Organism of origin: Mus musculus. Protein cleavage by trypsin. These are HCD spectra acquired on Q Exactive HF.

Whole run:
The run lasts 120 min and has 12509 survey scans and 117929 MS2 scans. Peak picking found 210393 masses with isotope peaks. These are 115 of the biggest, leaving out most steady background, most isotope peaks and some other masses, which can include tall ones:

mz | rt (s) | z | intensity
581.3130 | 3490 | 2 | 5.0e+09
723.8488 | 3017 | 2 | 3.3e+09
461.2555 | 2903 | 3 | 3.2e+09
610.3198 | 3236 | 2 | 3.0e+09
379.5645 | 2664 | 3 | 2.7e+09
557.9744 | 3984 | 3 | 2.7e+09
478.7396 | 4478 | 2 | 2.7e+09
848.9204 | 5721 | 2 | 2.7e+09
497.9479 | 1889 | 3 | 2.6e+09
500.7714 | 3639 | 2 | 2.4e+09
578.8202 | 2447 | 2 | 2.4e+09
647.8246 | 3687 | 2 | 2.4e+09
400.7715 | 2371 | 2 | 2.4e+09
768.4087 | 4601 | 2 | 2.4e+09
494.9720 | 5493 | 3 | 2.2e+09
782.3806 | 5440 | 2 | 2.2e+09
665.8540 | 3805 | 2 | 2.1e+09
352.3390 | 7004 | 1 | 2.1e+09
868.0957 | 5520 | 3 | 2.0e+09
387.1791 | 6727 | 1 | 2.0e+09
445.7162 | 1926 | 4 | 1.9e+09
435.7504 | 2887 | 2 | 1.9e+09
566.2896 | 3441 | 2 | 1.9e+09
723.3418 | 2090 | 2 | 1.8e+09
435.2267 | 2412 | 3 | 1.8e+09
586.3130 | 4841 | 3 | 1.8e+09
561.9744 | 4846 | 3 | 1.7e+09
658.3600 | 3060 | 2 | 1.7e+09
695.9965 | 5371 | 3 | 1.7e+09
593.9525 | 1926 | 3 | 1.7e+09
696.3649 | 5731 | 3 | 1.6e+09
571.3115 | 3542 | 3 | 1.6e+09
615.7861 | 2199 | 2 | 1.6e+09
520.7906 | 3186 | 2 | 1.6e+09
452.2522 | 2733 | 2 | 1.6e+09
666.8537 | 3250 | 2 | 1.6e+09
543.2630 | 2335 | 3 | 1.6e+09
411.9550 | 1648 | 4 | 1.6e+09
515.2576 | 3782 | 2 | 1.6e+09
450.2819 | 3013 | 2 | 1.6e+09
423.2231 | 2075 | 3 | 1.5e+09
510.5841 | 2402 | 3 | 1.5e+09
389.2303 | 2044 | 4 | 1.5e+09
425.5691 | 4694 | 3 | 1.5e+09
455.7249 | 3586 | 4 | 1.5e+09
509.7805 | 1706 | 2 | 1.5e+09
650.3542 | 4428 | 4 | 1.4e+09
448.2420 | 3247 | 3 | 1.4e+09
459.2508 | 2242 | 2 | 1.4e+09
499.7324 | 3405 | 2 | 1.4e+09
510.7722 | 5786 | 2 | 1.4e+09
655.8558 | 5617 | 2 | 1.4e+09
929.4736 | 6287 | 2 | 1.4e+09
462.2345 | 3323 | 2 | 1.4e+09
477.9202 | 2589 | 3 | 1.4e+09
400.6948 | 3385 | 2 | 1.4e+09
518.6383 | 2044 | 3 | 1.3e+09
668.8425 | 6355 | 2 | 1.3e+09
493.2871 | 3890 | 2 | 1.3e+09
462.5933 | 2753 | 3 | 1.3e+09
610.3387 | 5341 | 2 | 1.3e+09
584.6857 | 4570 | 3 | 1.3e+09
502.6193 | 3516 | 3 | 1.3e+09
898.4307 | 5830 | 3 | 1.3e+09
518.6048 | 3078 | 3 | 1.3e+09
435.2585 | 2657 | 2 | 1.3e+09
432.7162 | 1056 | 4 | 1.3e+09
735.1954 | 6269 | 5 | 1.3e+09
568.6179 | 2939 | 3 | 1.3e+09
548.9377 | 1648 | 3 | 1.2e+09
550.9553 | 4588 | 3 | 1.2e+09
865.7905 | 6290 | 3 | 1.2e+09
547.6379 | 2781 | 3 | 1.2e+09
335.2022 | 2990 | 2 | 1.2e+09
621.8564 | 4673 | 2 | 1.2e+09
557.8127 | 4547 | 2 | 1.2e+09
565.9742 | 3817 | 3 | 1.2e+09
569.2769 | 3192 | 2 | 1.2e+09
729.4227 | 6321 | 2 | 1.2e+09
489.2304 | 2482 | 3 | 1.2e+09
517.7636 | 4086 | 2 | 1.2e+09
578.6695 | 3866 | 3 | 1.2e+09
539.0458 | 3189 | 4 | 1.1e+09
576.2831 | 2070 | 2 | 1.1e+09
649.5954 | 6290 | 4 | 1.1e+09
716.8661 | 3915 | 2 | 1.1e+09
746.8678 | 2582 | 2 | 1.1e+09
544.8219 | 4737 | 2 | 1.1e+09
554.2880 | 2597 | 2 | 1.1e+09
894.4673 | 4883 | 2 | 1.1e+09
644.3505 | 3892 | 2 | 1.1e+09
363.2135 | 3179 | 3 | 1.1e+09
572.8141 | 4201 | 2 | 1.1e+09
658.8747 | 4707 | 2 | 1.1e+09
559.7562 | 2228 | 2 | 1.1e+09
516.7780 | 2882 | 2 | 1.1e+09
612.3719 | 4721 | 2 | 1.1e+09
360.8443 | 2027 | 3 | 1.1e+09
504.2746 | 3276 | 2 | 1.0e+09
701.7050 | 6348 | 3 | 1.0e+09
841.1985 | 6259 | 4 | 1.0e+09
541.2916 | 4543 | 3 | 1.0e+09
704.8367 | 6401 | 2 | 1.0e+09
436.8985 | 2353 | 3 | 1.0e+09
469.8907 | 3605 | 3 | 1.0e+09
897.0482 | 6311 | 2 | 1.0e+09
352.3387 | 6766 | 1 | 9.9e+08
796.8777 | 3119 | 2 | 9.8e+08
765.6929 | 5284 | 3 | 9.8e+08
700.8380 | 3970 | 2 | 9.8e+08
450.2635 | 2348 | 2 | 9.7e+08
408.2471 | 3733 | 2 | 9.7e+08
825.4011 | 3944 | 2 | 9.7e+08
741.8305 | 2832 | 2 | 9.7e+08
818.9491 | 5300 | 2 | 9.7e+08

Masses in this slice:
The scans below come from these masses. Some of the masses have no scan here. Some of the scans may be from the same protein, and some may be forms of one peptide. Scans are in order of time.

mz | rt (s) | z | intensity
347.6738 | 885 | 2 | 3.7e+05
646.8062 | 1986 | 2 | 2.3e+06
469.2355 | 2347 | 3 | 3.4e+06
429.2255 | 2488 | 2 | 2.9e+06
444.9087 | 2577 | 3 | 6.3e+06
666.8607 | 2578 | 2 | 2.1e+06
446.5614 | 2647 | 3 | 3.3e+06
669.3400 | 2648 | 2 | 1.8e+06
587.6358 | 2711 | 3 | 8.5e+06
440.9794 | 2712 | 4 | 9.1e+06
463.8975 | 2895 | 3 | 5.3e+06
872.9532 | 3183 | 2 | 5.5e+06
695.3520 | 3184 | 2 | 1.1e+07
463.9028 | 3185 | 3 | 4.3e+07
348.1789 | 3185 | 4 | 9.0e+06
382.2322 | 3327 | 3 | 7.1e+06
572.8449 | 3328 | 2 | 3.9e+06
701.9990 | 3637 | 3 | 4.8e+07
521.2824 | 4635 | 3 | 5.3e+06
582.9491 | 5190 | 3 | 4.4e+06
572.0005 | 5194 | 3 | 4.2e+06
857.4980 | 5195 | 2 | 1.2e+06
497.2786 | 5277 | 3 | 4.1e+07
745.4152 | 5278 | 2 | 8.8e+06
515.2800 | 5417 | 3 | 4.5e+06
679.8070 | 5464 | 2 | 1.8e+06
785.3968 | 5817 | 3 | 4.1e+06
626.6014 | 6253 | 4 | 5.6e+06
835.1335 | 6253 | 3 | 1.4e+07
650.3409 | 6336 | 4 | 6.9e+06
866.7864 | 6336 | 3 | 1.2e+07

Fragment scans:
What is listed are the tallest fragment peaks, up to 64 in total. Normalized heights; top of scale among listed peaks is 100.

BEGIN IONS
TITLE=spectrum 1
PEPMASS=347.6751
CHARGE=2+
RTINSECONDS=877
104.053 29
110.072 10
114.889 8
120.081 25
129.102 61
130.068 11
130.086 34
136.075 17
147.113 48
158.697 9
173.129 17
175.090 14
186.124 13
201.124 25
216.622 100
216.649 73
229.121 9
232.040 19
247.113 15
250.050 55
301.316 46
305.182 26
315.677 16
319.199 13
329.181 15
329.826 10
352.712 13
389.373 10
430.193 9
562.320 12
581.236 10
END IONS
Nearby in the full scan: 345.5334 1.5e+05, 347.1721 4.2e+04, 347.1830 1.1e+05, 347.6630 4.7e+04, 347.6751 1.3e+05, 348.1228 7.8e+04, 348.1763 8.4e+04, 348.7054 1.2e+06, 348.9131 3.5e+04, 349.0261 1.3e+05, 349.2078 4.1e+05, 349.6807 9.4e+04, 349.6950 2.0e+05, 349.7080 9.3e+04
Assignment: unidentified

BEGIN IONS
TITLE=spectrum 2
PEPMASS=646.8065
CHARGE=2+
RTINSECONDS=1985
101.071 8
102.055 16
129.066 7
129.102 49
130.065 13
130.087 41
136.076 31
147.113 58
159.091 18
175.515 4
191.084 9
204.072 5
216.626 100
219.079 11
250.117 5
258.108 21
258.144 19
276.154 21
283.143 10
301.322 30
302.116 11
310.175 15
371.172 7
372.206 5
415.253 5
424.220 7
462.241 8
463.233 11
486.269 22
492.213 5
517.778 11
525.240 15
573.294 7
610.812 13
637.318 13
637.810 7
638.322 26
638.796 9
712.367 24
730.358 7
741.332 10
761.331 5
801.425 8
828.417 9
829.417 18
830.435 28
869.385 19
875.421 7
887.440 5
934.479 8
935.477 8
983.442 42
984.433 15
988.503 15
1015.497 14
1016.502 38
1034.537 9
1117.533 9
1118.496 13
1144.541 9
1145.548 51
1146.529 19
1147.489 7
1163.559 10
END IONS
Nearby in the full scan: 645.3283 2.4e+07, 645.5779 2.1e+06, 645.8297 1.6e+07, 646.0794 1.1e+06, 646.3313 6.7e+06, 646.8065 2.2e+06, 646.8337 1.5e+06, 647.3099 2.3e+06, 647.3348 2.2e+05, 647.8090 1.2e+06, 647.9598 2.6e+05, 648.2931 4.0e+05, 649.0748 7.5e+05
Assignment: (pyro)-QRQEICQNYK
P(correct): 0.99
Alternative assignments: none
Peak identities:
ion	m/z
y1	147.113
y2	310.175
y3	424.220
b4	525.240
b5	638.322
b6	741.332
b6^2+	371.172
b7	869.385
b8	983.442
b8^2+	492.213
y1-H2O	129.102
y1-NH3	130.087
y9-H2O	1163.559
prec-H2O^2+	637.810
Q immonium	101.071
E immonium	102.055
Y immonium	136.076

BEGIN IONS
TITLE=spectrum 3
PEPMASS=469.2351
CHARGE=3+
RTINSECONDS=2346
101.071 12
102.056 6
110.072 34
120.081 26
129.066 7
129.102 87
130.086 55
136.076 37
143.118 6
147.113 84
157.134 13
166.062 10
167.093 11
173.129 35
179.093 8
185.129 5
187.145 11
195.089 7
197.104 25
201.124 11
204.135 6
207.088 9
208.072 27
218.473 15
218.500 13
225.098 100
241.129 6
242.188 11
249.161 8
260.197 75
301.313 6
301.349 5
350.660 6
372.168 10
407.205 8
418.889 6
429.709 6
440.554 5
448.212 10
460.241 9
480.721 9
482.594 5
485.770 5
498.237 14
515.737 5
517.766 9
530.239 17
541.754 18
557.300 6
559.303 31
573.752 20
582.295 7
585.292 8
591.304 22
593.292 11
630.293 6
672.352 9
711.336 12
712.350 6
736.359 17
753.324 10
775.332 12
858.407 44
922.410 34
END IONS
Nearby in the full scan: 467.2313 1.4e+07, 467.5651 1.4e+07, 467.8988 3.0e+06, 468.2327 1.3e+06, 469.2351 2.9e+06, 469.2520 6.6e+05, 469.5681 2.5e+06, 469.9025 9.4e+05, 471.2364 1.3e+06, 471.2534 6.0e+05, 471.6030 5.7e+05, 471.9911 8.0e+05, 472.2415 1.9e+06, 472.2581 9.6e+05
Assignment: SHFGRDLM(ox)ADLK
P(correct): 0.99
Alternative assignments: none
Peak identities:
ion	m/z
y1	147.113
y2	260.197
y5	593.292
y9^2+	517.766
y10^2+	591.304
b2	225.098
b3	372.168
b5	585.292
b6^2+	350.660
b7^2+	407.205
b8^2+	480.721
b10^2+	573.752
b11^2+	630.293
y1-H2O	129.102
y1-NH3	130.086
y2-H2O	242.188
y9-CH4SO^2+	485.770
y10-CH4SO^2+	559.303
y10-H2O^2+	582.295
b2-H2O	207.088
a2	197.104
H immonium	110.072
F immonium	120.081

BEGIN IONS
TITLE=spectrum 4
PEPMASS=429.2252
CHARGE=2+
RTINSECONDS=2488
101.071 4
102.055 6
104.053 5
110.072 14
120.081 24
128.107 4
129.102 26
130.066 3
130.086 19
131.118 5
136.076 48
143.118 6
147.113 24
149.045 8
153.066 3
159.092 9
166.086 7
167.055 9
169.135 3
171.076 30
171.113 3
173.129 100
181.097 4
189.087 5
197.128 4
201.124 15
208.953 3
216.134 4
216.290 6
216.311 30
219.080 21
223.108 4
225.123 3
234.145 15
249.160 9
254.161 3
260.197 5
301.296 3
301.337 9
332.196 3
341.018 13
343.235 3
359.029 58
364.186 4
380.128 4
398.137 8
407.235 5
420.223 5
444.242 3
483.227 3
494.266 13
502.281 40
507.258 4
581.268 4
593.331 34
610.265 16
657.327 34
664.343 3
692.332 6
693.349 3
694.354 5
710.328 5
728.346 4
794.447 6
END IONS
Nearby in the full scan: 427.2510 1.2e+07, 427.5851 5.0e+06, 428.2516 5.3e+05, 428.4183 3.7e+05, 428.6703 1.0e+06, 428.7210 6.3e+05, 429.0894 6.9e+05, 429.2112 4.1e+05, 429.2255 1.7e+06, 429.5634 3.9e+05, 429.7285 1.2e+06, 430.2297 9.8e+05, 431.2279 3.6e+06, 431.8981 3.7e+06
Assignment: SLYSM(ox)IK
P(correct): 0.99
Alternative assignments: none
Peak identities:
ion	m/z
y1	147.113
y2	260.197
y3	407.235
y4	494.266
y5	657.327
b2	201.124
b3	364.186
y1-H2O	129.102
y1-NH3	130.086
y3-CH4SO	343.235
y5-CH4SO	593.331
a2	173.129
prec-H2O^2+	420.223
int YSM(ox)-H2O	380.128
int YSM(ox)	398.137
M immonium	104.053
Y immonium	136.076

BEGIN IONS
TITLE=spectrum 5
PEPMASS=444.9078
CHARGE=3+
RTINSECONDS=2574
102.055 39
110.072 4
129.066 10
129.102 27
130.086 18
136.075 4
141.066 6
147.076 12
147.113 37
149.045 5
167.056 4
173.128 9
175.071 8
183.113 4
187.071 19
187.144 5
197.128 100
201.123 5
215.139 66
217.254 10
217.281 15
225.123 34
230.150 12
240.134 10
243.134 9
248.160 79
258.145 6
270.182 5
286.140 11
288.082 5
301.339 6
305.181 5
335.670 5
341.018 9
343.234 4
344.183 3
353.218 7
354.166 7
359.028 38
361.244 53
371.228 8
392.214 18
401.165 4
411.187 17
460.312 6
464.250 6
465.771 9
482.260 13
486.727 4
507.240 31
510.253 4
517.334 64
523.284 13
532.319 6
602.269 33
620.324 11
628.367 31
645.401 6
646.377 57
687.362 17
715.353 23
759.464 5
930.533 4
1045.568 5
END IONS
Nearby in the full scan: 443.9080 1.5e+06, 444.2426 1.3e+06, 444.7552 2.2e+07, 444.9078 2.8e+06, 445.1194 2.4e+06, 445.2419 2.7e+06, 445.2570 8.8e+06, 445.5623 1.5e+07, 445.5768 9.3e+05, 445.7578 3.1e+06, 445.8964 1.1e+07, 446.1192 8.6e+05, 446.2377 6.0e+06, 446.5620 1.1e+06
Assignment: SSLDGDIIRTQK
P(correct): 0.90
Alternative assignments: none
Peak identities:
ion	m/z
y1	147.113
y4	532.319
y5	645.401
y8	930.533
y8^2+	465.771
y9	1045.568
y9^2+	523.284
b2	175.071
y1-H2O	129.102
y1-NH3	130.086
y2-NH3	258.145
y6-NH3^2+	371.228
a2	147.076
Probably co-isolated: ERVCNLIDSGTK (3+, m/z 445.56): y2 248.160, y3 305.181, y4 392.214, y5 507.240, b5 602.269, y6 620.324, b6 715.353

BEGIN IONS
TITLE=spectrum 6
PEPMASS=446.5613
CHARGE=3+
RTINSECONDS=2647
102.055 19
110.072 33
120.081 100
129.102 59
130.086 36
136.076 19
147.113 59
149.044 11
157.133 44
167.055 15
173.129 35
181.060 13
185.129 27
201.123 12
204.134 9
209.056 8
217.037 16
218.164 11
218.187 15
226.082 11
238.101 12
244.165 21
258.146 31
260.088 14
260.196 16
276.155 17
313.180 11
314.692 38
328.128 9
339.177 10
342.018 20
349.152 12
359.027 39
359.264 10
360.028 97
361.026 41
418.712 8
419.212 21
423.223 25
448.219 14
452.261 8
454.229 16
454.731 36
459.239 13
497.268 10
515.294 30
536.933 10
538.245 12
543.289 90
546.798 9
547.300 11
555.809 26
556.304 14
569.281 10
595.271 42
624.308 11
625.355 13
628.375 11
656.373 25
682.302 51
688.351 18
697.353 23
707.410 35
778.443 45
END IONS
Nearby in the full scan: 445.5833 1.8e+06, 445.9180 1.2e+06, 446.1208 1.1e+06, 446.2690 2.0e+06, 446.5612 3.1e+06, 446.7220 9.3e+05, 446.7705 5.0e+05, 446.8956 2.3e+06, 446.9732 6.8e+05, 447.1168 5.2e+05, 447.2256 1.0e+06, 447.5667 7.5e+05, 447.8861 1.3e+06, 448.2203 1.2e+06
Assignment: SIRGELSGDFEK
P(correct): 0.99
Alternative assignments: none
Peak identities:
ion	m/z
y1	147.113
y2	276.155
y3	423.223
y4	538.245
y5	595.271
y6	682.302
y10^2+	569.281
b2	201.123
b5	543.289
b6	656.373
y1-H2O	129.102
y1-NH3	130.086
y2-H2O	258.146
a2	173.129
a5	515.294
a6	628.375
int SGD	260.088
E immonium	102.055
F immonium	120.081

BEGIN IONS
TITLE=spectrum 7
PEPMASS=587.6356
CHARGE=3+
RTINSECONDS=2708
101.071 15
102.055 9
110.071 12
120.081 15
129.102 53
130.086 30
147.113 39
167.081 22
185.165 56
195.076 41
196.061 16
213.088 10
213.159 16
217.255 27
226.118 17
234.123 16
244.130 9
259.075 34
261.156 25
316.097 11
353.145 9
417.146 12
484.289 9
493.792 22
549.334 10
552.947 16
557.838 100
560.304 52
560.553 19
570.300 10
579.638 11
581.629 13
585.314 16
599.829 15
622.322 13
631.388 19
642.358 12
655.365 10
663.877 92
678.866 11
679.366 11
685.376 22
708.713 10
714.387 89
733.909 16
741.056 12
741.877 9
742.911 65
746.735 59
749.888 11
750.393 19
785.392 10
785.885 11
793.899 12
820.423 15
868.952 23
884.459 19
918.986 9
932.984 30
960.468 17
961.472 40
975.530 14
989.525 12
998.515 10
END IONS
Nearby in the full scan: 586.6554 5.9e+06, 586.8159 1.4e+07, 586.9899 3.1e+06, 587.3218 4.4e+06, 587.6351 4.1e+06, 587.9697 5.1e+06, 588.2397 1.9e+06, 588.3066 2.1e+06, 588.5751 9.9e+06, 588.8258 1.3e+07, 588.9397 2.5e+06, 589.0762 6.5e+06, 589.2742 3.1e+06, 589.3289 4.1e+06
Assignment: EM(ox)GTPDVRIDTRLNK
P(correct): 0.90
Alternative assignments: none
Peak identities:
ion	m/z
y1	147.113
y2	261.156
y5	631.388
y9^2+	557.838
y11^2+	663.877
y13^2+	742.911
y1-H2O	129.102
y1-NH3	130.086
y2-NH3	244.130
y11-NH3^2+	655.365
y13-H2O^2+	733.909
b2-CH4SO	213.088
b2-H2O	259.075
b3-H2O	316.097
b4-H2O	417.146
b13-H2O^2+	741.877
a1	102.055
prec-H2O^3+	581.629
int DVRI	484.289

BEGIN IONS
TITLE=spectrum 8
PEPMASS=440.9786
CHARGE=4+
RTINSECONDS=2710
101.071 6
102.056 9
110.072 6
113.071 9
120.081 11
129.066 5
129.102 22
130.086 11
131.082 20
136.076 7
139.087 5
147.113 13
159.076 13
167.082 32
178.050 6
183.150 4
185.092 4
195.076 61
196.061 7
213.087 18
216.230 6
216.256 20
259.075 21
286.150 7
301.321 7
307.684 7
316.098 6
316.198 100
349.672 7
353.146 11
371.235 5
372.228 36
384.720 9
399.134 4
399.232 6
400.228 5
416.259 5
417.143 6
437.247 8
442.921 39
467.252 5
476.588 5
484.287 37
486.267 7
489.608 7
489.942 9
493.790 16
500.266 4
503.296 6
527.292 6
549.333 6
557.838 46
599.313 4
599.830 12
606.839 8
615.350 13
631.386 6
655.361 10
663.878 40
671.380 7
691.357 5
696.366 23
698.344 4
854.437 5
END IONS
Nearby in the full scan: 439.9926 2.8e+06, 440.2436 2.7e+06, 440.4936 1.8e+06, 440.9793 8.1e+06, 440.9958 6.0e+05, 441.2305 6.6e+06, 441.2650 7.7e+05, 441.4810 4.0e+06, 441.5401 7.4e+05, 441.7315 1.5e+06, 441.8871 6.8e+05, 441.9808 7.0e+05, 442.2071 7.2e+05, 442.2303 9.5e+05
The same neutral mass as scan 7, in a different charge state and at about the same time. The peaks in common include that scan's y1, y5, y9^2+ and y11^2+.
Assignment: EM(ox)GTPDVRIDTRLNK
P(correct): 0.90
Alternative assignments: none
Peak identities:
ion	m/z
y1	147.113
y2^2+	131.082
y5	631.386
y5^2+	316.198
y9^2+	557.838
y9^3+	372.228
y10^2+	615.350
y11^2+	663.878
y11^3+	442.921
y1-H2O	129.102
y1-NH3	130.086
y5-NH3^2+	307.684
y10-NH3^2+	606.839
y11-NH3^2+	655.361
b2-CH4SO	213.087
b2-H2O	259.075
b3-H2O	316.098
b4-H2O	417.143
a1	102.056
int GT	159.076
int DVRI	484.287
int RIDT	486.267
int PDVRID	696.366

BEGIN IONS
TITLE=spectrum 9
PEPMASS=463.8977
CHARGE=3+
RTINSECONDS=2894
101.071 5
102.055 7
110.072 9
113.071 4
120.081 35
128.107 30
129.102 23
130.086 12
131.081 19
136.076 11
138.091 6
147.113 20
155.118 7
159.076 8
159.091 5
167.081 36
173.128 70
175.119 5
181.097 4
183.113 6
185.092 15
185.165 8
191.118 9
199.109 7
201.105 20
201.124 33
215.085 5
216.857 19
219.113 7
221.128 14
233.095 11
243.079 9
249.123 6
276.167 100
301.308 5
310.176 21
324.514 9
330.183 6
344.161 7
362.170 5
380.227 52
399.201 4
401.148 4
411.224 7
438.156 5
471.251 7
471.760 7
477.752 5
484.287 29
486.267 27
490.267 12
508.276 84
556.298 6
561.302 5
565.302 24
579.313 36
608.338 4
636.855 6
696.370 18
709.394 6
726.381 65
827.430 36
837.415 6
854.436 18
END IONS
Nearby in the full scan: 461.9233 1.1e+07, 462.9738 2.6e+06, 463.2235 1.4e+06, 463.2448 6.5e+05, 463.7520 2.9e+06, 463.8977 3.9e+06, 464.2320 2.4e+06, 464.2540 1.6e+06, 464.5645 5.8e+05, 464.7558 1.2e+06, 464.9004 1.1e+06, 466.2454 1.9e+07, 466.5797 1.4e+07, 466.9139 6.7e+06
Assignment: EMGTPDVRIDTR
P(correct): 0.90
Alternative assignments: none
Peak identities:
ion	m/z
y1	175.119
y2	276.167
y6^2+	380.227
y8^2+	486.267
y10^2+	565.302
y8-NH3^2+	477.752
y10-H2O^2+	556.298
b2-H2O	243.079
b4-H2O	401.148
a1	102.055
a2	233.095
int DVRI	484.287
int PDVRID	696.370
Probably co-isolated: VTFAPTYK (2+, m/z 463.75): y1 147.113, b2 201.124, y2 310.176, y3 411.224, y4 508.276, y5 579.313, y6 726.381, y7 827.430

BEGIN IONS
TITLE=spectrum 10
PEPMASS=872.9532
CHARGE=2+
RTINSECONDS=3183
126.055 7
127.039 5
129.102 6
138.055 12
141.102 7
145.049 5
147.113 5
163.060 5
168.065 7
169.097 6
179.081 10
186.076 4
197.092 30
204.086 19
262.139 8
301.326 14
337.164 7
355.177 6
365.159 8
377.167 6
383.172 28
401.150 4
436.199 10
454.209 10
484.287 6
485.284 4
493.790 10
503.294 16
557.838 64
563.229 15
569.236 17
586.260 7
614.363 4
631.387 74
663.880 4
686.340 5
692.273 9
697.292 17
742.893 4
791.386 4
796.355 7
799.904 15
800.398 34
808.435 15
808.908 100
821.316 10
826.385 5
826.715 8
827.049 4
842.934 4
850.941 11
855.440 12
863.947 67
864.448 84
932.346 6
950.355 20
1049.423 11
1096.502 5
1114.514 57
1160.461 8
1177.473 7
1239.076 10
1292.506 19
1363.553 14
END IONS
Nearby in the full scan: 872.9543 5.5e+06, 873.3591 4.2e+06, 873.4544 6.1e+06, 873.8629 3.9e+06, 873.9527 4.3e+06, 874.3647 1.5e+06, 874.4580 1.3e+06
Against scan 7, this peptide measures about 15.99 Da lighter. Shared peaks include scan 7's y1, y5, y9^2+ and y11^2+.
Assignment: EMGTPDVRIDTRLNK
P(correct): 0.99
Alternative assignments: none
Peak identities:
ion	m/z
y1	147.113
y5	631.387
y9^2+	557.838
y11^2+	663.880
y14^2+	808.435
b10	1114.514
b12^2+	686.340
b13^2+	742.893
b14^2+	799.904
y1-H2O	129.102
y5-NH3	614.363
b4-H2O	401.150
b10-H2O	1096.502
b14-NH3^2+	791.386
prec-H2O^2+	863.947
prec-NH3^2+	864.448
int DVRI	484.287
int TRLN	485.284

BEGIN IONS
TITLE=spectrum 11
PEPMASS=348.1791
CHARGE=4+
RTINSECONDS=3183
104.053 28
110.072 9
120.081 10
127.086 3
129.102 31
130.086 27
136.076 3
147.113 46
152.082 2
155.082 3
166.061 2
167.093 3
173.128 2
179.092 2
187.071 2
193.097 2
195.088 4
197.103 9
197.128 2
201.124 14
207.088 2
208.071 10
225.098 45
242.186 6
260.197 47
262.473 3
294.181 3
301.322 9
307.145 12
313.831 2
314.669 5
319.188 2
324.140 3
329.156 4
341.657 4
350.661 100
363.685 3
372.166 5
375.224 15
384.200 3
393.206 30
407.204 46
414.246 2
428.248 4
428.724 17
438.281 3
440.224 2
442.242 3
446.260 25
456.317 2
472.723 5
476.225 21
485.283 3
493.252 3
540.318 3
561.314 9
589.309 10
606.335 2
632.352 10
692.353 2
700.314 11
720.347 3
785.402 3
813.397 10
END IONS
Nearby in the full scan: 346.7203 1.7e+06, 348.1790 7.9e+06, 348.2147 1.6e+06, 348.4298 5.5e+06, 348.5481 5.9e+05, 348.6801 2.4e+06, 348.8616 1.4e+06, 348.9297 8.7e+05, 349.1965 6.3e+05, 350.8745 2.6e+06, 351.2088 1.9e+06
Against scan 3, this peptide measures about 16.00 Da lighter. The peaks in common include that scan's b2, b3, b6^2+, b7^2+, y1 and y2. Shifted by that mass, divided by the ion's charge: that scan's b8^2+ to 472.723.
Assignment: SHFGRDLMADLK
P(correct): 0.99
Alternative assignments: none
Peak identities:
ion	m/z
y1	147.113
y2	260.197
y3	375.224
y4	446.260
b2	225.098
b3	372.166
b6	700.314
b6^2+	350.661
b7	813.397
b7^2+	407.204
b8^2+	472.723
y1-H2O	129.102
y1-NH3	130.086
y2-H2O	242.186
y4-H2O	428.248
b2-H2O	207.088
b6-H2O^2+	341.657
a2	197.103
a7	785.402
int AD	187.071
int GRD	329.156
int GRDL	442.242
int FGRD	476.225
M immonium	104.053
H immonium	110.072
F immonium	120.081

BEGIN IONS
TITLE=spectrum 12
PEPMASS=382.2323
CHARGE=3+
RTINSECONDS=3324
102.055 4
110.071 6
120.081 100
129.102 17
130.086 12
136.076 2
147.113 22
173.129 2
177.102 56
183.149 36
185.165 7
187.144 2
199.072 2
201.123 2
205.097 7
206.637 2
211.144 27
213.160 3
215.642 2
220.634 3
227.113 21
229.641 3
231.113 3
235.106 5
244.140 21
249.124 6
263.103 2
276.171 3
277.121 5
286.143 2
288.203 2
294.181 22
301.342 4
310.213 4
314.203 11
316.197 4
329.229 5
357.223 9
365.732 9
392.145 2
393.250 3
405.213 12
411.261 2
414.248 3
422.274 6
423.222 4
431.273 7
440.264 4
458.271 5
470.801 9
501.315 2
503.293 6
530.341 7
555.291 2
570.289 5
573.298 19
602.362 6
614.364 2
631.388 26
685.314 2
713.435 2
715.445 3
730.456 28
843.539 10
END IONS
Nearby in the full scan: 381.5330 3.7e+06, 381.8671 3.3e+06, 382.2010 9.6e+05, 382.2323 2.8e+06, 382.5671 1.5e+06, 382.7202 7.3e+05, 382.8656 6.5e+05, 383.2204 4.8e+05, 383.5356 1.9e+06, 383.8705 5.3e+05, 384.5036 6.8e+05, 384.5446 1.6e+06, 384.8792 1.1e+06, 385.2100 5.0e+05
Assignment: GFPLVTVQRK
P(correct): 0.99
Alternative assignments: none
Peak identities:
ion	m/z
y1	147.113
y3	431.273
y4	530.341
y5	631.388
y5^2+	316.197
y6	730.456
y6^2+	365.732
y7	843.539
y7^2+	422.274
y8^2+	470.801
y8^3+	314.203
b2	205.097
y1-H2O	129.102
y1-NH3	130.086
y3-NH3	414.248
y5-NH3	614.364
y6-NH3	713.435
a2	177.102
int VT-CO	173.129
int PL-CO	183.149
int LV-CO	185.165
int VT	201.123
int PL	211.144
int LV	213.160
int PLV	310.213
int PLVT	411.261
F immonium	120.081
Probably co-isolated: SRITDFEFK (3+, m/z 381.53): b2 244.140, y2 294.181, b3 357.223, y3 423.222, b4 458.271, y4 570.289, b5 573.298, y5 685.314

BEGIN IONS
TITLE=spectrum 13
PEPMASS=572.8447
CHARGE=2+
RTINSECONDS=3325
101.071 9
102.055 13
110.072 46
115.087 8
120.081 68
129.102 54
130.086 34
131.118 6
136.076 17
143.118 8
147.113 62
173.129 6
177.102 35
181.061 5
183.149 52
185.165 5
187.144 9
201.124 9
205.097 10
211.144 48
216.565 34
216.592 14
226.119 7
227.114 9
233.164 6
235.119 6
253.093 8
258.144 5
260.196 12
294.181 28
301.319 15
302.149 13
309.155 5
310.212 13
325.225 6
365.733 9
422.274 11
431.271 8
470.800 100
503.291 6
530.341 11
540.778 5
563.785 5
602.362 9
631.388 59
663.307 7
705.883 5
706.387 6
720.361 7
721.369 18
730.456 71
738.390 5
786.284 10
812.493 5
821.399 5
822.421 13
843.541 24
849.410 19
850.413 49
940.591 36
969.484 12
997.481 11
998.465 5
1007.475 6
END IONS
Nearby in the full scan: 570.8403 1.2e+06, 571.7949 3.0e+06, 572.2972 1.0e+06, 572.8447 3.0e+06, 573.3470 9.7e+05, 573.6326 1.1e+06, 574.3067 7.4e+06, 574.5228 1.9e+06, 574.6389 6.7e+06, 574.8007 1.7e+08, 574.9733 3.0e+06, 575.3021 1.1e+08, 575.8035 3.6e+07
The same neutral mass as scan 12, at another charge and at about the same time. Shared peaks include that scan's y3, y4, y5, y6, y6^2+, y7, y7^2+ and y8^2+.
Assignment: GFPLVTVQRK
P(correct): 0.99
Alternative assignments: none
Peak identities:
ion	m/z
y1	147.113
y3	431.271
y4	530.341
y5	631.388
y6	730.456
y6^2+	365.733
y7	843.541
y7^2+	422.274
y8	940.591
y8^2+	470.800
b2	205.097
b3	302.149
y1-H2O	129.102
y1-NH3	130.086
a2	177.102
int VT-CO	173.129
int PL-CO	183.149
int VT	201.124
int PL	211.144
int PLV	310.212
Q immonium	101.071
F immonium	120.081

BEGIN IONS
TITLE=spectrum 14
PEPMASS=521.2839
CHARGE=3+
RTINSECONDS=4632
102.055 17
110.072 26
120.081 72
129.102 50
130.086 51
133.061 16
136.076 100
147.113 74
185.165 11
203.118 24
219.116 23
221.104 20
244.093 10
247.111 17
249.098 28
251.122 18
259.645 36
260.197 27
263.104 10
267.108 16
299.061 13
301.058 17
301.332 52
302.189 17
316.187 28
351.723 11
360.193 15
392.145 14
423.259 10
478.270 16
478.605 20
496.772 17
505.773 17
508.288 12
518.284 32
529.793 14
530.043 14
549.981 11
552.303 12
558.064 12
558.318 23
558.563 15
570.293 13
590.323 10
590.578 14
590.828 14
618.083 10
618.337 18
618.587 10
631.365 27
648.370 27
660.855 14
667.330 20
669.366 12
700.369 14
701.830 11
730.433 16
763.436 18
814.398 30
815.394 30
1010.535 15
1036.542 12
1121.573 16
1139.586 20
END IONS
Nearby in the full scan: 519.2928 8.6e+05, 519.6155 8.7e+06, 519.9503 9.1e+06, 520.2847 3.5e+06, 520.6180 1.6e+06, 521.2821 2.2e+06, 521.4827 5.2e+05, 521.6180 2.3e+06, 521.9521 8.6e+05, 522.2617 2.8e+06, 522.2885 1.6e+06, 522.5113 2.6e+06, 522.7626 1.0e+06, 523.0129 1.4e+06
Assignment: Q(deam)HLRLVFDEYLK
P(correct): 0.99
Alternative assignments: none
Peak identities:
ion	m/z
y1	147.113
y2	260.197
y3	423.259
y4	552.303
y5	667.330
y6	814.398
y10^2+	648.370
y11^3+	478.270
b2	267.108
b8	1010.535
b8^2+	505.773
b9	1139.586
b9^2+	570.293
y1-H2O	129.102
y1-NH3	130.086
b2-H2O	249.098
b4-H2O	518.284
b4-H2O^2+	259.645
b5-H2O	631.365
b5-H2O^2+	316.187
b6-H2O	730.433
b8-H2O^2+	496.772
b9-H2O	1121.573
a1	102.055
int FD	263.104
int FDE	392.145
H immonium	110.072
F immonium	120.081
Y immonium	136.076
y11^3+ M+1	478.605
y6 M+1	815.394

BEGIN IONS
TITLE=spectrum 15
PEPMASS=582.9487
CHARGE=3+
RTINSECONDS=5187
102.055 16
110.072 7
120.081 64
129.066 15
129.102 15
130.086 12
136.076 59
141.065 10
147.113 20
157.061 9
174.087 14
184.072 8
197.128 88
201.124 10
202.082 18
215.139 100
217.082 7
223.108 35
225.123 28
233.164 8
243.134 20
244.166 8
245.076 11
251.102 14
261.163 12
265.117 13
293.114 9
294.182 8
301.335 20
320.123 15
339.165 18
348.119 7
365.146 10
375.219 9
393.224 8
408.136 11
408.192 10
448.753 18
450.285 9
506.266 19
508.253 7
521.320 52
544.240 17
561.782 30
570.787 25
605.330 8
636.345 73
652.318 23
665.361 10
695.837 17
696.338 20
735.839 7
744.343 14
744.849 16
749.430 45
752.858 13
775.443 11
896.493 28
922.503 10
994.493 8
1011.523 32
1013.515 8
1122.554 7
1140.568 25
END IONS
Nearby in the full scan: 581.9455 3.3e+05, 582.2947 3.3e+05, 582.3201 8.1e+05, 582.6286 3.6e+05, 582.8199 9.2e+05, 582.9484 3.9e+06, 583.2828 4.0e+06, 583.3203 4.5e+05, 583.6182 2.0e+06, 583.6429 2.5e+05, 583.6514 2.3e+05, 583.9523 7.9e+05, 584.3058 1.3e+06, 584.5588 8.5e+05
Assignment: ELNSYEDFLDARFK
P(correct): 0.99
Alternative assignments: none
Peak identities:
ion	m/z
y1	147.113
y2	294.182
y3	450.285
y4	521.320
y4^2+	261.163
y5	636.345
y6	749.430
y6^2+	375.219
y7	896.493
y7^2+	448.753
y8	1011.523
y8^2+	506.266
y9	1140.568
y9^2+	570.787
y10^2+	652.318
y11^2+	695.837
y12^2+	752.858
b2	243.134
y1-H2O	129.102
y1-NH3	130.086
y8-NH3	994.493
y9-H2O	1122.554
y9-H2O^2+	561.782
y12-NH3^2+	744.343
b2-H2O	225.123
b3-H2O	339.165
a1	102.055
a2	215.139
int NS-CO	174.087
int NS-H2O	184.072
int NS	202.082
int ED-CO	217.082
int SY-CO	223.108
int ED	245.076
int SY	251.102
int YE-CO	265.117
int YE	293.114
int NSY	365.146
F immonium	120.081
Y immonium	136.076
y11^2+ M+1	696.338
y12-NH3^2+ M+1	744.849

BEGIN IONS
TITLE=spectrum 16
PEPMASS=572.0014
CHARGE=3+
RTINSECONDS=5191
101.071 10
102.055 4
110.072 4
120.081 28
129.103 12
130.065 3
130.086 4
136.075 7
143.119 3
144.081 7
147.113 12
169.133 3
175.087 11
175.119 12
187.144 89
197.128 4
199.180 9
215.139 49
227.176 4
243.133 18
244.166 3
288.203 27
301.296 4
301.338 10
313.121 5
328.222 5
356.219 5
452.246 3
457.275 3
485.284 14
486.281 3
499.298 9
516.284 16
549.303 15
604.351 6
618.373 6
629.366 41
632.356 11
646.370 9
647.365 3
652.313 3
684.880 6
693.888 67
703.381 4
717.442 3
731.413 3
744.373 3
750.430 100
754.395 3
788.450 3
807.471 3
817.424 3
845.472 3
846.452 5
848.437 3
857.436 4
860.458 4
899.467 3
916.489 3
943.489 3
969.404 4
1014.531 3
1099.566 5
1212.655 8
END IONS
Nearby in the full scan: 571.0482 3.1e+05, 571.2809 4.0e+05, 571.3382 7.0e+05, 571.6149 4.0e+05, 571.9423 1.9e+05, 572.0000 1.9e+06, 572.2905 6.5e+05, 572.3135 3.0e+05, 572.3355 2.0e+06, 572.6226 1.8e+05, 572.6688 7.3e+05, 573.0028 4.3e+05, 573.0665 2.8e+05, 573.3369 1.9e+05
Assignment: TLIEILATRTNAEIR
P(correct): 0.99
Alternative assignments: none
Peak identities:
ion	m/z
y1	175.119
y2	288.203
y9^2+	516.284
y11^2+	629.366
y12^2+	693.888
y13^2+	750.430
b2	215.139
b3	328.222
y8-NH3	943.489
y9-NH3	1014.531
y12-H2O^2+	684.880
b2-H2O	197.128
a2	187.144
int LI-CO	199.180
int LI	227.176
int IE	243.133
int LIE	356.219
E immonium	102.055

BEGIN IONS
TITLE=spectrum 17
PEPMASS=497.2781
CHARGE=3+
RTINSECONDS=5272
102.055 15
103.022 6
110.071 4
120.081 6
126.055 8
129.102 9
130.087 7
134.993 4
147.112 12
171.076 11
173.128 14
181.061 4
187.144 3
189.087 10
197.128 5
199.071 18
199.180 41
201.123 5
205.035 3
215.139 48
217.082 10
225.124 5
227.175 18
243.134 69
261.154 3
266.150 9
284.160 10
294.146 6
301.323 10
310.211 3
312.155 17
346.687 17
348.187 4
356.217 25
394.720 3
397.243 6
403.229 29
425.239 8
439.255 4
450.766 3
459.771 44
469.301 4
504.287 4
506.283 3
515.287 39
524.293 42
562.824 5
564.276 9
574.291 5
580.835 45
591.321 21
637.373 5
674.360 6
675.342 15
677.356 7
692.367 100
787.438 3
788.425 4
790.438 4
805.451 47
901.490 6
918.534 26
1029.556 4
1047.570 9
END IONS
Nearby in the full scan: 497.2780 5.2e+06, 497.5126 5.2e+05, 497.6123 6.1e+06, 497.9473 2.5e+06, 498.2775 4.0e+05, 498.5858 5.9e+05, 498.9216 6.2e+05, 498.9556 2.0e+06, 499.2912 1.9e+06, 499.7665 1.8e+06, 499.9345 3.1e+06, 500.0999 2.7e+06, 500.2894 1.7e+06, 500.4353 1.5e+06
Assignment: ESILELITSRSNK
P(correct): 0.99
Alternative assignments: none
Peak identities:
ion	m/z
y1	147.112
y2	261.154
y3	348.187
y4	504.287
y5	591.321
y6	692.367
y6^2+	346.687
y7	805.451
y7^2+	403.229
y8	918.534
y8^2+	459.771
y9	1047.570
y9^2+	524.293
y10^2+	580.835
y11^2+	637.373
b2	217.082
y1-H2O	129.102
y1-NH3	130.087
y5-NH3	574.291
y6-H2O	674.360
y6-NH3	675.342
y7-H2O	787.438
y7-NH3	788.425
y7-NH3^2+	394.720
y8-H2O^2+	450.766
y9-H2O^2+	515.287
b2-H2O	199.071
b3-H2O	312.155
b4-H2O	425.239
b10-H2O^2+	562.824
a1	102.055
a2	189.087
int SI-CO	173.128
int IT-CO	187.144
int IT-H2O	197.128
int IL-CO	199.180
int SI	201.123
int IT	215.139
int LE-H2O	225.124
int IL	227.175
int LE	243.134
int ILE	356.217
int ILEL	469.301

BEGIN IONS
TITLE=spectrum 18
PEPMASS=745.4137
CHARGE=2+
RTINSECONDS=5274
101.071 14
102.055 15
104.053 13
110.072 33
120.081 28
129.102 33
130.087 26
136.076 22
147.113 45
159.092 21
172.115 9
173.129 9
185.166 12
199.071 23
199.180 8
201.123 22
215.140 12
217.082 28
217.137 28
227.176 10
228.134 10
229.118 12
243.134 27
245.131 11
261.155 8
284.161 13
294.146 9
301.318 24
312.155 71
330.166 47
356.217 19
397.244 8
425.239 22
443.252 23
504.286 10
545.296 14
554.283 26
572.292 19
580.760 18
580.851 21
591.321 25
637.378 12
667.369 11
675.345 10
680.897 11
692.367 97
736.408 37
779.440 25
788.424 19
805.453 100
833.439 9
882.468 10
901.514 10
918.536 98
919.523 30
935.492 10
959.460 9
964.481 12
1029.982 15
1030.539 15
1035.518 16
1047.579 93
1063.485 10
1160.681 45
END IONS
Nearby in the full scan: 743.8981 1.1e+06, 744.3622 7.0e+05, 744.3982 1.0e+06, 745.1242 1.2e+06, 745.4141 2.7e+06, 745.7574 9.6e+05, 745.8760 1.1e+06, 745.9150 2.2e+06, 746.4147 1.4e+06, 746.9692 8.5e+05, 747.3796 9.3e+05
The same neutral mass as scan 17, in a different charge state and at about the same time. The peaks in common include that scan's y2, y4, y5, y6, y7, y8, y9 and y11^2+.
Assignment: ESILELITSRSNK
P(correct): 0.99
Alternative assignments: none
Peak identities:
ion	m/z
y1	147.113
y2	261.155
y4	504.286
y5	591.321
y6	692.367
y7	805.453
y8	918.536
y9	1047.579
y11^2+	637.378
y12^2+	680.897
b2	217.082
b3	330.166
b4	443.252
b5	572.292
y1-H2O	129.102
y1-NH3	130.087
y6-NH3	675.345
y7-NH3	788.424
y8-NH3	901.514
b2-H2O	199.071
b3-H2O	312.155
b4-H2O	425.239
b5-H2O	554.283
b6-H2O	667.369
a1	102.055
prec-H2O^2+	736.408
int SI-CO	173.129
int IL-CO	199.180
int SI	201.123
int IT	215.140
int IL	227.176
int LE	243.134
int ILE	356.217

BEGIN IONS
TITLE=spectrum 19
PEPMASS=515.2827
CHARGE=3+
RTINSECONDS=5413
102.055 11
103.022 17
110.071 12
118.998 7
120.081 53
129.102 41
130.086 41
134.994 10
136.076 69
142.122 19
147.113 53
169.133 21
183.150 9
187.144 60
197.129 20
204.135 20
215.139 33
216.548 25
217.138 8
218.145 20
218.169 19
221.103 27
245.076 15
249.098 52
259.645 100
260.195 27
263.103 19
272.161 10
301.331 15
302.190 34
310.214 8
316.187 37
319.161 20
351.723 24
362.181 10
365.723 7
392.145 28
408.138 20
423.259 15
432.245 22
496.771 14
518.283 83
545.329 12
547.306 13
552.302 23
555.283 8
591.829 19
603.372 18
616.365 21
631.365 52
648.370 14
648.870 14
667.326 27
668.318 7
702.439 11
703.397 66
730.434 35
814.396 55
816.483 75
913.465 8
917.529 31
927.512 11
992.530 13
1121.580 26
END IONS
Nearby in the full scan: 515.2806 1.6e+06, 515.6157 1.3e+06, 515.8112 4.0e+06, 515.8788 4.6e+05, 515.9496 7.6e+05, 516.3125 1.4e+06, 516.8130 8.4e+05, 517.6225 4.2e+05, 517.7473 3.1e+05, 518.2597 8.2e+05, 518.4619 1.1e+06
Compared with scan 14, the neutral mass is about 18.00 Da lighter. The peaks in common include scan 14's y1, y2, y3, y4, y5, y6 and y10^2+. Moved by the same mass, divided by the ion's charge: that scan's b2 to 249.098, b8 to 992.530, b8^2+ to 496.771, b9 to 1121.580.
Assignment: (pyro)-QHLRLVFDEYLK
P(correct): 0.99
Alternative assignments: none
Peak identities:
ion	m/z
y1	147.113
y2	260.195
y3	423.259
y4	552.302
y5	667.326
y6	814.396
y7	913.465
y9^2+	591.829
y10^2+	648.370
b2	249.098
b3	362.181
b4	518.283
b4^2+	259.645
b5	631.365
b5^2+	316.187
b6	730.434
b6^2+	365.723
b8	992.530
b8^2+	496.771
b9	1121.580
y1-H2O	129.102
y1-NH3	130.086
a2	221.103
a5	603.372
a6	702.439
int DE	245.076
int FD	263.103
int FDE	392.145
int DEY	408.138
E immonium	102.055
H immonium	110.071
F immonium	120.081
Y immonium	136.076
y10^2+ M+1	648.870
Probably co-isolated: LTLSALLDGK (2+, m/z 515.81): y2 204.135, b2 215.139, y3 319.161, y4 432.245, y5 545.329, y6 616.365, y7 703.397, y8 816.483, y9 917.529

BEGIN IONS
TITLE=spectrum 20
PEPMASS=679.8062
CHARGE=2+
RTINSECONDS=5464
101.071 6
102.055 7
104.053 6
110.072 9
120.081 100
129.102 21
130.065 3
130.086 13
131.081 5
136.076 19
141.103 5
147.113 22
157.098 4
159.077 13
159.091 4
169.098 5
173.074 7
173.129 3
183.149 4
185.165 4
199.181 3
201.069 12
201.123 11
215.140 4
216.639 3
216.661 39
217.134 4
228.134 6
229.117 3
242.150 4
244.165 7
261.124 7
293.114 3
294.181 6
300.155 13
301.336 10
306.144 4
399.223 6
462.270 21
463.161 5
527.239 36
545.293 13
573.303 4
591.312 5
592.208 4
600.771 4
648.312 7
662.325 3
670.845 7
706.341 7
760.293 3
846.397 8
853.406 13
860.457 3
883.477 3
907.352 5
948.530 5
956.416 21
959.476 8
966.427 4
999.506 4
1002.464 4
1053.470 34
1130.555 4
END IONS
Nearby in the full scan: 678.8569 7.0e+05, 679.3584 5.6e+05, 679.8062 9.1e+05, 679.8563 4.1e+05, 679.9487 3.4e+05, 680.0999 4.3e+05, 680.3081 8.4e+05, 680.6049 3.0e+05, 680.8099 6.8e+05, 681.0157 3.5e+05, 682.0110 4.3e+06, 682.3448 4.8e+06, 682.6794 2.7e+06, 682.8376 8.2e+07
Assignment: SAFPCFDEPAFK
P(correct): 0.99
Alternative assignments: none
Peak identities:
ion	m/z
y1	147.113
y2	294.181
y4	462.270
y5	591.312
y6	706.341
y7	853.406
y8	956.416
y9	1053.470
y9^2+	527.239
y10^2+	600.771
b2	159.077
b3	306.144
y1-H2O	129.102
y1-NH3	130.086
y5-H2O	573.303
a2	131.081
int PA-CO	141.103
int PA	169.098
int PC-CO	173.074
int PC	201.069
int PCFD	463.161
int PCFDE	592.208
E immonium	102.055
F immonium	120.081

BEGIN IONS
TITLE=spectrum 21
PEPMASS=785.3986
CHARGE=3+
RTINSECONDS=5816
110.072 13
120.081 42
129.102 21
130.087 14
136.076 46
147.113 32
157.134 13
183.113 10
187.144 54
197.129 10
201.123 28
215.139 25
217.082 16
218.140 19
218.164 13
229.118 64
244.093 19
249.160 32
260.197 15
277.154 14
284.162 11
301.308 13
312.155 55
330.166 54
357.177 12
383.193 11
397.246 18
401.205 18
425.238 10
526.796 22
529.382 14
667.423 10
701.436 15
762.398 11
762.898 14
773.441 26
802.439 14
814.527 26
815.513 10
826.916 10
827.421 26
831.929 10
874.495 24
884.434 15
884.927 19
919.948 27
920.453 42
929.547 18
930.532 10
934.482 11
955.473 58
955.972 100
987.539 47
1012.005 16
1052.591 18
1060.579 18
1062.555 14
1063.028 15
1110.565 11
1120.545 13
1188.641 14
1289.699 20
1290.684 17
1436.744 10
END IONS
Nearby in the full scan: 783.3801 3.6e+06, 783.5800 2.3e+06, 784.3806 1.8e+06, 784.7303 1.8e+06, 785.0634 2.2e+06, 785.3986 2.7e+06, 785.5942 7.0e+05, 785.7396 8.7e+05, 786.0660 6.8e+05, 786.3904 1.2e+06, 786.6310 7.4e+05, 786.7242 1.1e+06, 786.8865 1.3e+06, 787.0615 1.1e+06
Assignment: IDTIAADESFTQMDLGDRILK at M+2
P(correct): 0.99
Alternative assignments: none
Peak identities:
ion	m/z
y1	147.113
y2	260.197
y3^2+	187.144
y4	529.382
y6	701.436
y7	814.527
y8	929.547
y9	1060.579
y10	1188.641
y11	1289.699
y12	1436.744
y13^2+	762.398
y14^2+	826.916
y15^2+	884.434
y16^2+	919.948
y17^2+	955.473
y18^2+	1012.005
y19^2+	1062.555
b2	229.118
b3	330.166
y1-H2O	129.102
y1-NH3	130.087
b3-H2O	312.155
b4-H2O	425.238
a2	201.123
int TI-H2O	197.129
int TI	215.139
int DT	217.082
int DTIA	401.205
F immonium	120.081
y13^2+ M+1	762.898
y14^2+ M+1	827.421
y16^2+ M+1	920.453
y17^2+ M+1	955.972

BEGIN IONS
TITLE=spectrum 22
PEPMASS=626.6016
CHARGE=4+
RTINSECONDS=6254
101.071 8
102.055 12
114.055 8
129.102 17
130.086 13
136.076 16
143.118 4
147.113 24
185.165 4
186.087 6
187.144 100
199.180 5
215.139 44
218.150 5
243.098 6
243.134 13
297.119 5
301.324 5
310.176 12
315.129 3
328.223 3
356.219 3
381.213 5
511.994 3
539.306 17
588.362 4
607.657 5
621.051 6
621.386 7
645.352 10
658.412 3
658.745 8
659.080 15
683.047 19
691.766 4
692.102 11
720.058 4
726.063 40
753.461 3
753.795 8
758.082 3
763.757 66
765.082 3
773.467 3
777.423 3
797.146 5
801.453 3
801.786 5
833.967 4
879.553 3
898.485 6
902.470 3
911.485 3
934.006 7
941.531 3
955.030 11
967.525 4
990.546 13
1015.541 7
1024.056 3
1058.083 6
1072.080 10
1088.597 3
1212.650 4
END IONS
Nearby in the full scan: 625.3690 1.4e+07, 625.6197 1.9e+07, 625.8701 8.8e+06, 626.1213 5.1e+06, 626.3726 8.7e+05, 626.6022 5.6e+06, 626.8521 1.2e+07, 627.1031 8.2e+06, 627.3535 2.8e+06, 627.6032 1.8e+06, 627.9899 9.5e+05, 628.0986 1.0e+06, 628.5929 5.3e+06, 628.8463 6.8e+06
Compared with scan 16, the neutral mass is about 789.39 Da heavier. Shared peaks include scan 16's b2 and b3. Shifted by that mass, divided by the ion's charge: that scan's y12^2+ to 1088.597 (y19^2+ here).
Assignment: TLIEILATRTNAEIRAINEAYK
P(correct): 0.90
Alternative assignments: none
Peak identities:
ion	m/z
y1	147.113
y2	310.176
y3	381.213
y9^2+	539.306
y16^3+	607.657
y17^2+	967.525
y17^3+	645.352
y18^3+	683.047
y19^2+	1088.597
y19^3+	726.063
y20^3+	763.757
y21^3+	801.453
b2	215.139
b3	328.223
y1-H2O	129.102
y1-NH3	130.086
y16-NH3^2+	902.470
a2	187.144
int NA	186.087
int IE	243.134
int NAE-H2O	297.119
int NAE	315.129
int LIE	356.219
E immonium	102.055
Y immonium	136.076
y21^3+ M+1	801.786

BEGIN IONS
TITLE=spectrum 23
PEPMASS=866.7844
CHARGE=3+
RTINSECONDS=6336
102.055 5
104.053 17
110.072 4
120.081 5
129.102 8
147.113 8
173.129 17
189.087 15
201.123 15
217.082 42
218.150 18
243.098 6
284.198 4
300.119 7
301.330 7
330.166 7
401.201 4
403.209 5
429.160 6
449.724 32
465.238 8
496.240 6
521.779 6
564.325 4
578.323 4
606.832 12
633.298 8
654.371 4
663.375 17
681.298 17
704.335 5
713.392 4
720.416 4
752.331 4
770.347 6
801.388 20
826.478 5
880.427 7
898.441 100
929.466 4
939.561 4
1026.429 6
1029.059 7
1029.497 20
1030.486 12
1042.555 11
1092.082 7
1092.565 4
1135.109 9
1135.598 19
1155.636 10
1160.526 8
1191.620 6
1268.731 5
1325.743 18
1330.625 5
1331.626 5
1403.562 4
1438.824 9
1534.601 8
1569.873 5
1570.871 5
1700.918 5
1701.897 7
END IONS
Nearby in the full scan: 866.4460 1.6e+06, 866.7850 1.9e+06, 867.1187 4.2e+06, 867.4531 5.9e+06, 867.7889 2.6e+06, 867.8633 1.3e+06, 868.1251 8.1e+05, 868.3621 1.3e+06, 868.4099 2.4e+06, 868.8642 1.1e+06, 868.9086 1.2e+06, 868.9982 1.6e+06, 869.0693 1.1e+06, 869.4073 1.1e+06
Assignment: SEISGDLARLILGLMMPPAHYDAK
P(correct): 0.99
Alternative assignments: none
Peak identities:
ion	m/z
y1	147.113
y2	218.150
y4	496.240
y5	633.298
y6	704.335
y7	801.388
y7^2+	401.201
y8	898.441
y8^2+	449.724
y10	1160.526
y12	1330.625
b2	217.082
b3	330.166
b9	929.466
b9^2+	465.238
b10	1042.555
b10^2+	521.779
b11	1155.636
b11^2+	578.323
b12	1268.731
b13	1325.743
b13^2+	663.375
b14	1438.824
b15	1569.873
b16	1700.918
y1-H2O	129.102
y2-NH3	201.123
y8-H2O	880.427
b13-H2O^2+	654.371
a2	189.087
int ILG	284.198
int PPAH	403.209
int PPAHYD	681.298
E immonium	102.055
M immonium	104.053
H immonium	110.072
y12 M+1	1331.626
b15 M+1	1570.871

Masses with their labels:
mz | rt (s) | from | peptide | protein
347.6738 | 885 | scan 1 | unassigned | -
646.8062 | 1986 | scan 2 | (pyro)-QRQEICQNYK | Anxa6
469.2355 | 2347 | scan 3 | SHFGRDLM(ox)ADLK | Anxa6
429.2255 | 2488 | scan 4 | SLYSM(ox)IK | Anxa6 (or a close relative)
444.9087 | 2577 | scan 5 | SSLDGDIIRTQK | Lnpep
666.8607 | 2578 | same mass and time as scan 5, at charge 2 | SSLDGDIIRTQK | Lnpep
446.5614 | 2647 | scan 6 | SIRGELSGDFEK | Anxa6
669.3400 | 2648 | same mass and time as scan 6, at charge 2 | SIRGELSGDFEK | Anxa6
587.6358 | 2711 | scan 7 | EM(ox)GTPDVRIDTRLNK | Rpl31
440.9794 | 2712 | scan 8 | EM(ox)GTPDVRIDTRLNK | Rpl31
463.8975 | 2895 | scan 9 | EMGTPDVRIDTR | Rpl31
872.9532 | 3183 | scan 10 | EMGTPDVRIDTRLNK | Rpl31
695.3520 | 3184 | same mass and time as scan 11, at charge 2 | SHFGRDLMADLK | Anxa6
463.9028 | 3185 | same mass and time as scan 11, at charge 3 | SHFGRDLMADLK | Anxa6
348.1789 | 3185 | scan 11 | SHFGRDLMADLK | Anxa6
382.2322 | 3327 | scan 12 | GFPLVTVQRK | Lnpep
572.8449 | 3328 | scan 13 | GFPLVTVQRK | Lnpep
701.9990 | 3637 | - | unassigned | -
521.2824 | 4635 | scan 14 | Q(deam)HLRLVFDEYLK | Anxa6
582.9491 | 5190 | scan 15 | ELNSYEDFLDARFK | Lnpep
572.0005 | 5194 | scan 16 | TLIEILATRTNAEIR | Anxa6
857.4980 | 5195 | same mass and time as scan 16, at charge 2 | TLIEILATRTNAEIR | Anxa6
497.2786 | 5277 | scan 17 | ESILELITSRSNK | Anxa6
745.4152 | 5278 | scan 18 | ESILELITSRSNK | Anxa6
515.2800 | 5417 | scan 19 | (pyro)-QHLRLVFDEYLK | Anxa6
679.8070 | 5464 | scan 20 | SAFPCFDEPAFK | Lnpep
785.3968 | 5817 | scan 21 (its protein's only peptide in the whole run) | IDTIAADESFTQMDLGDRILK at M+2 | Epha6 (or a close relative) (rests on one peptide)
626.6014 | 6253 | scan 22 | TLIEILATRTNAEIRAINEAYK | Anxa6
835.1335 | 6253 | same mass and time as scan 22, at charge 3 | TLIEILATRTNAEIRAINEAYK | Anxa6
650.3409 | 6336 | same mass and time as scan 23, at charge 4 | SEISGDLARLILGLMMPPAHYDAK | Anxa6
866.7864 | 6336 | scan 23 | SEISGDLARLILGLMMPPAHYDAK | Anxa6

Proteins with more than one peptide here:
- Scans 2, 3, 4, 6, 11, 14, 16, 17, 18, 19, 22 and 23: 9 peptides of Annexin A6 (Anxa6, P14824). These scans cover residues 41-63, 209-220, 229-240, 300-306, 407-442 and 457-478 of its 673 residues. 1 of the peptides could also come from a close relative.
- Scans 5, 12, 13, 15 and 20: 4 peptides of Leucyl-cystinyl aminopeptidase (Lnpep, Q8C129). These scans cover residues 301-312, 504-517, 615-624 and 912-923 of its 1025 residues.
- Scans 7, 8, 9 and 10: 2 peptides of Large ribosomal subunit protein eL31 (Rpl31, P62900). These scans cover residues 56-70 of its 125 residues.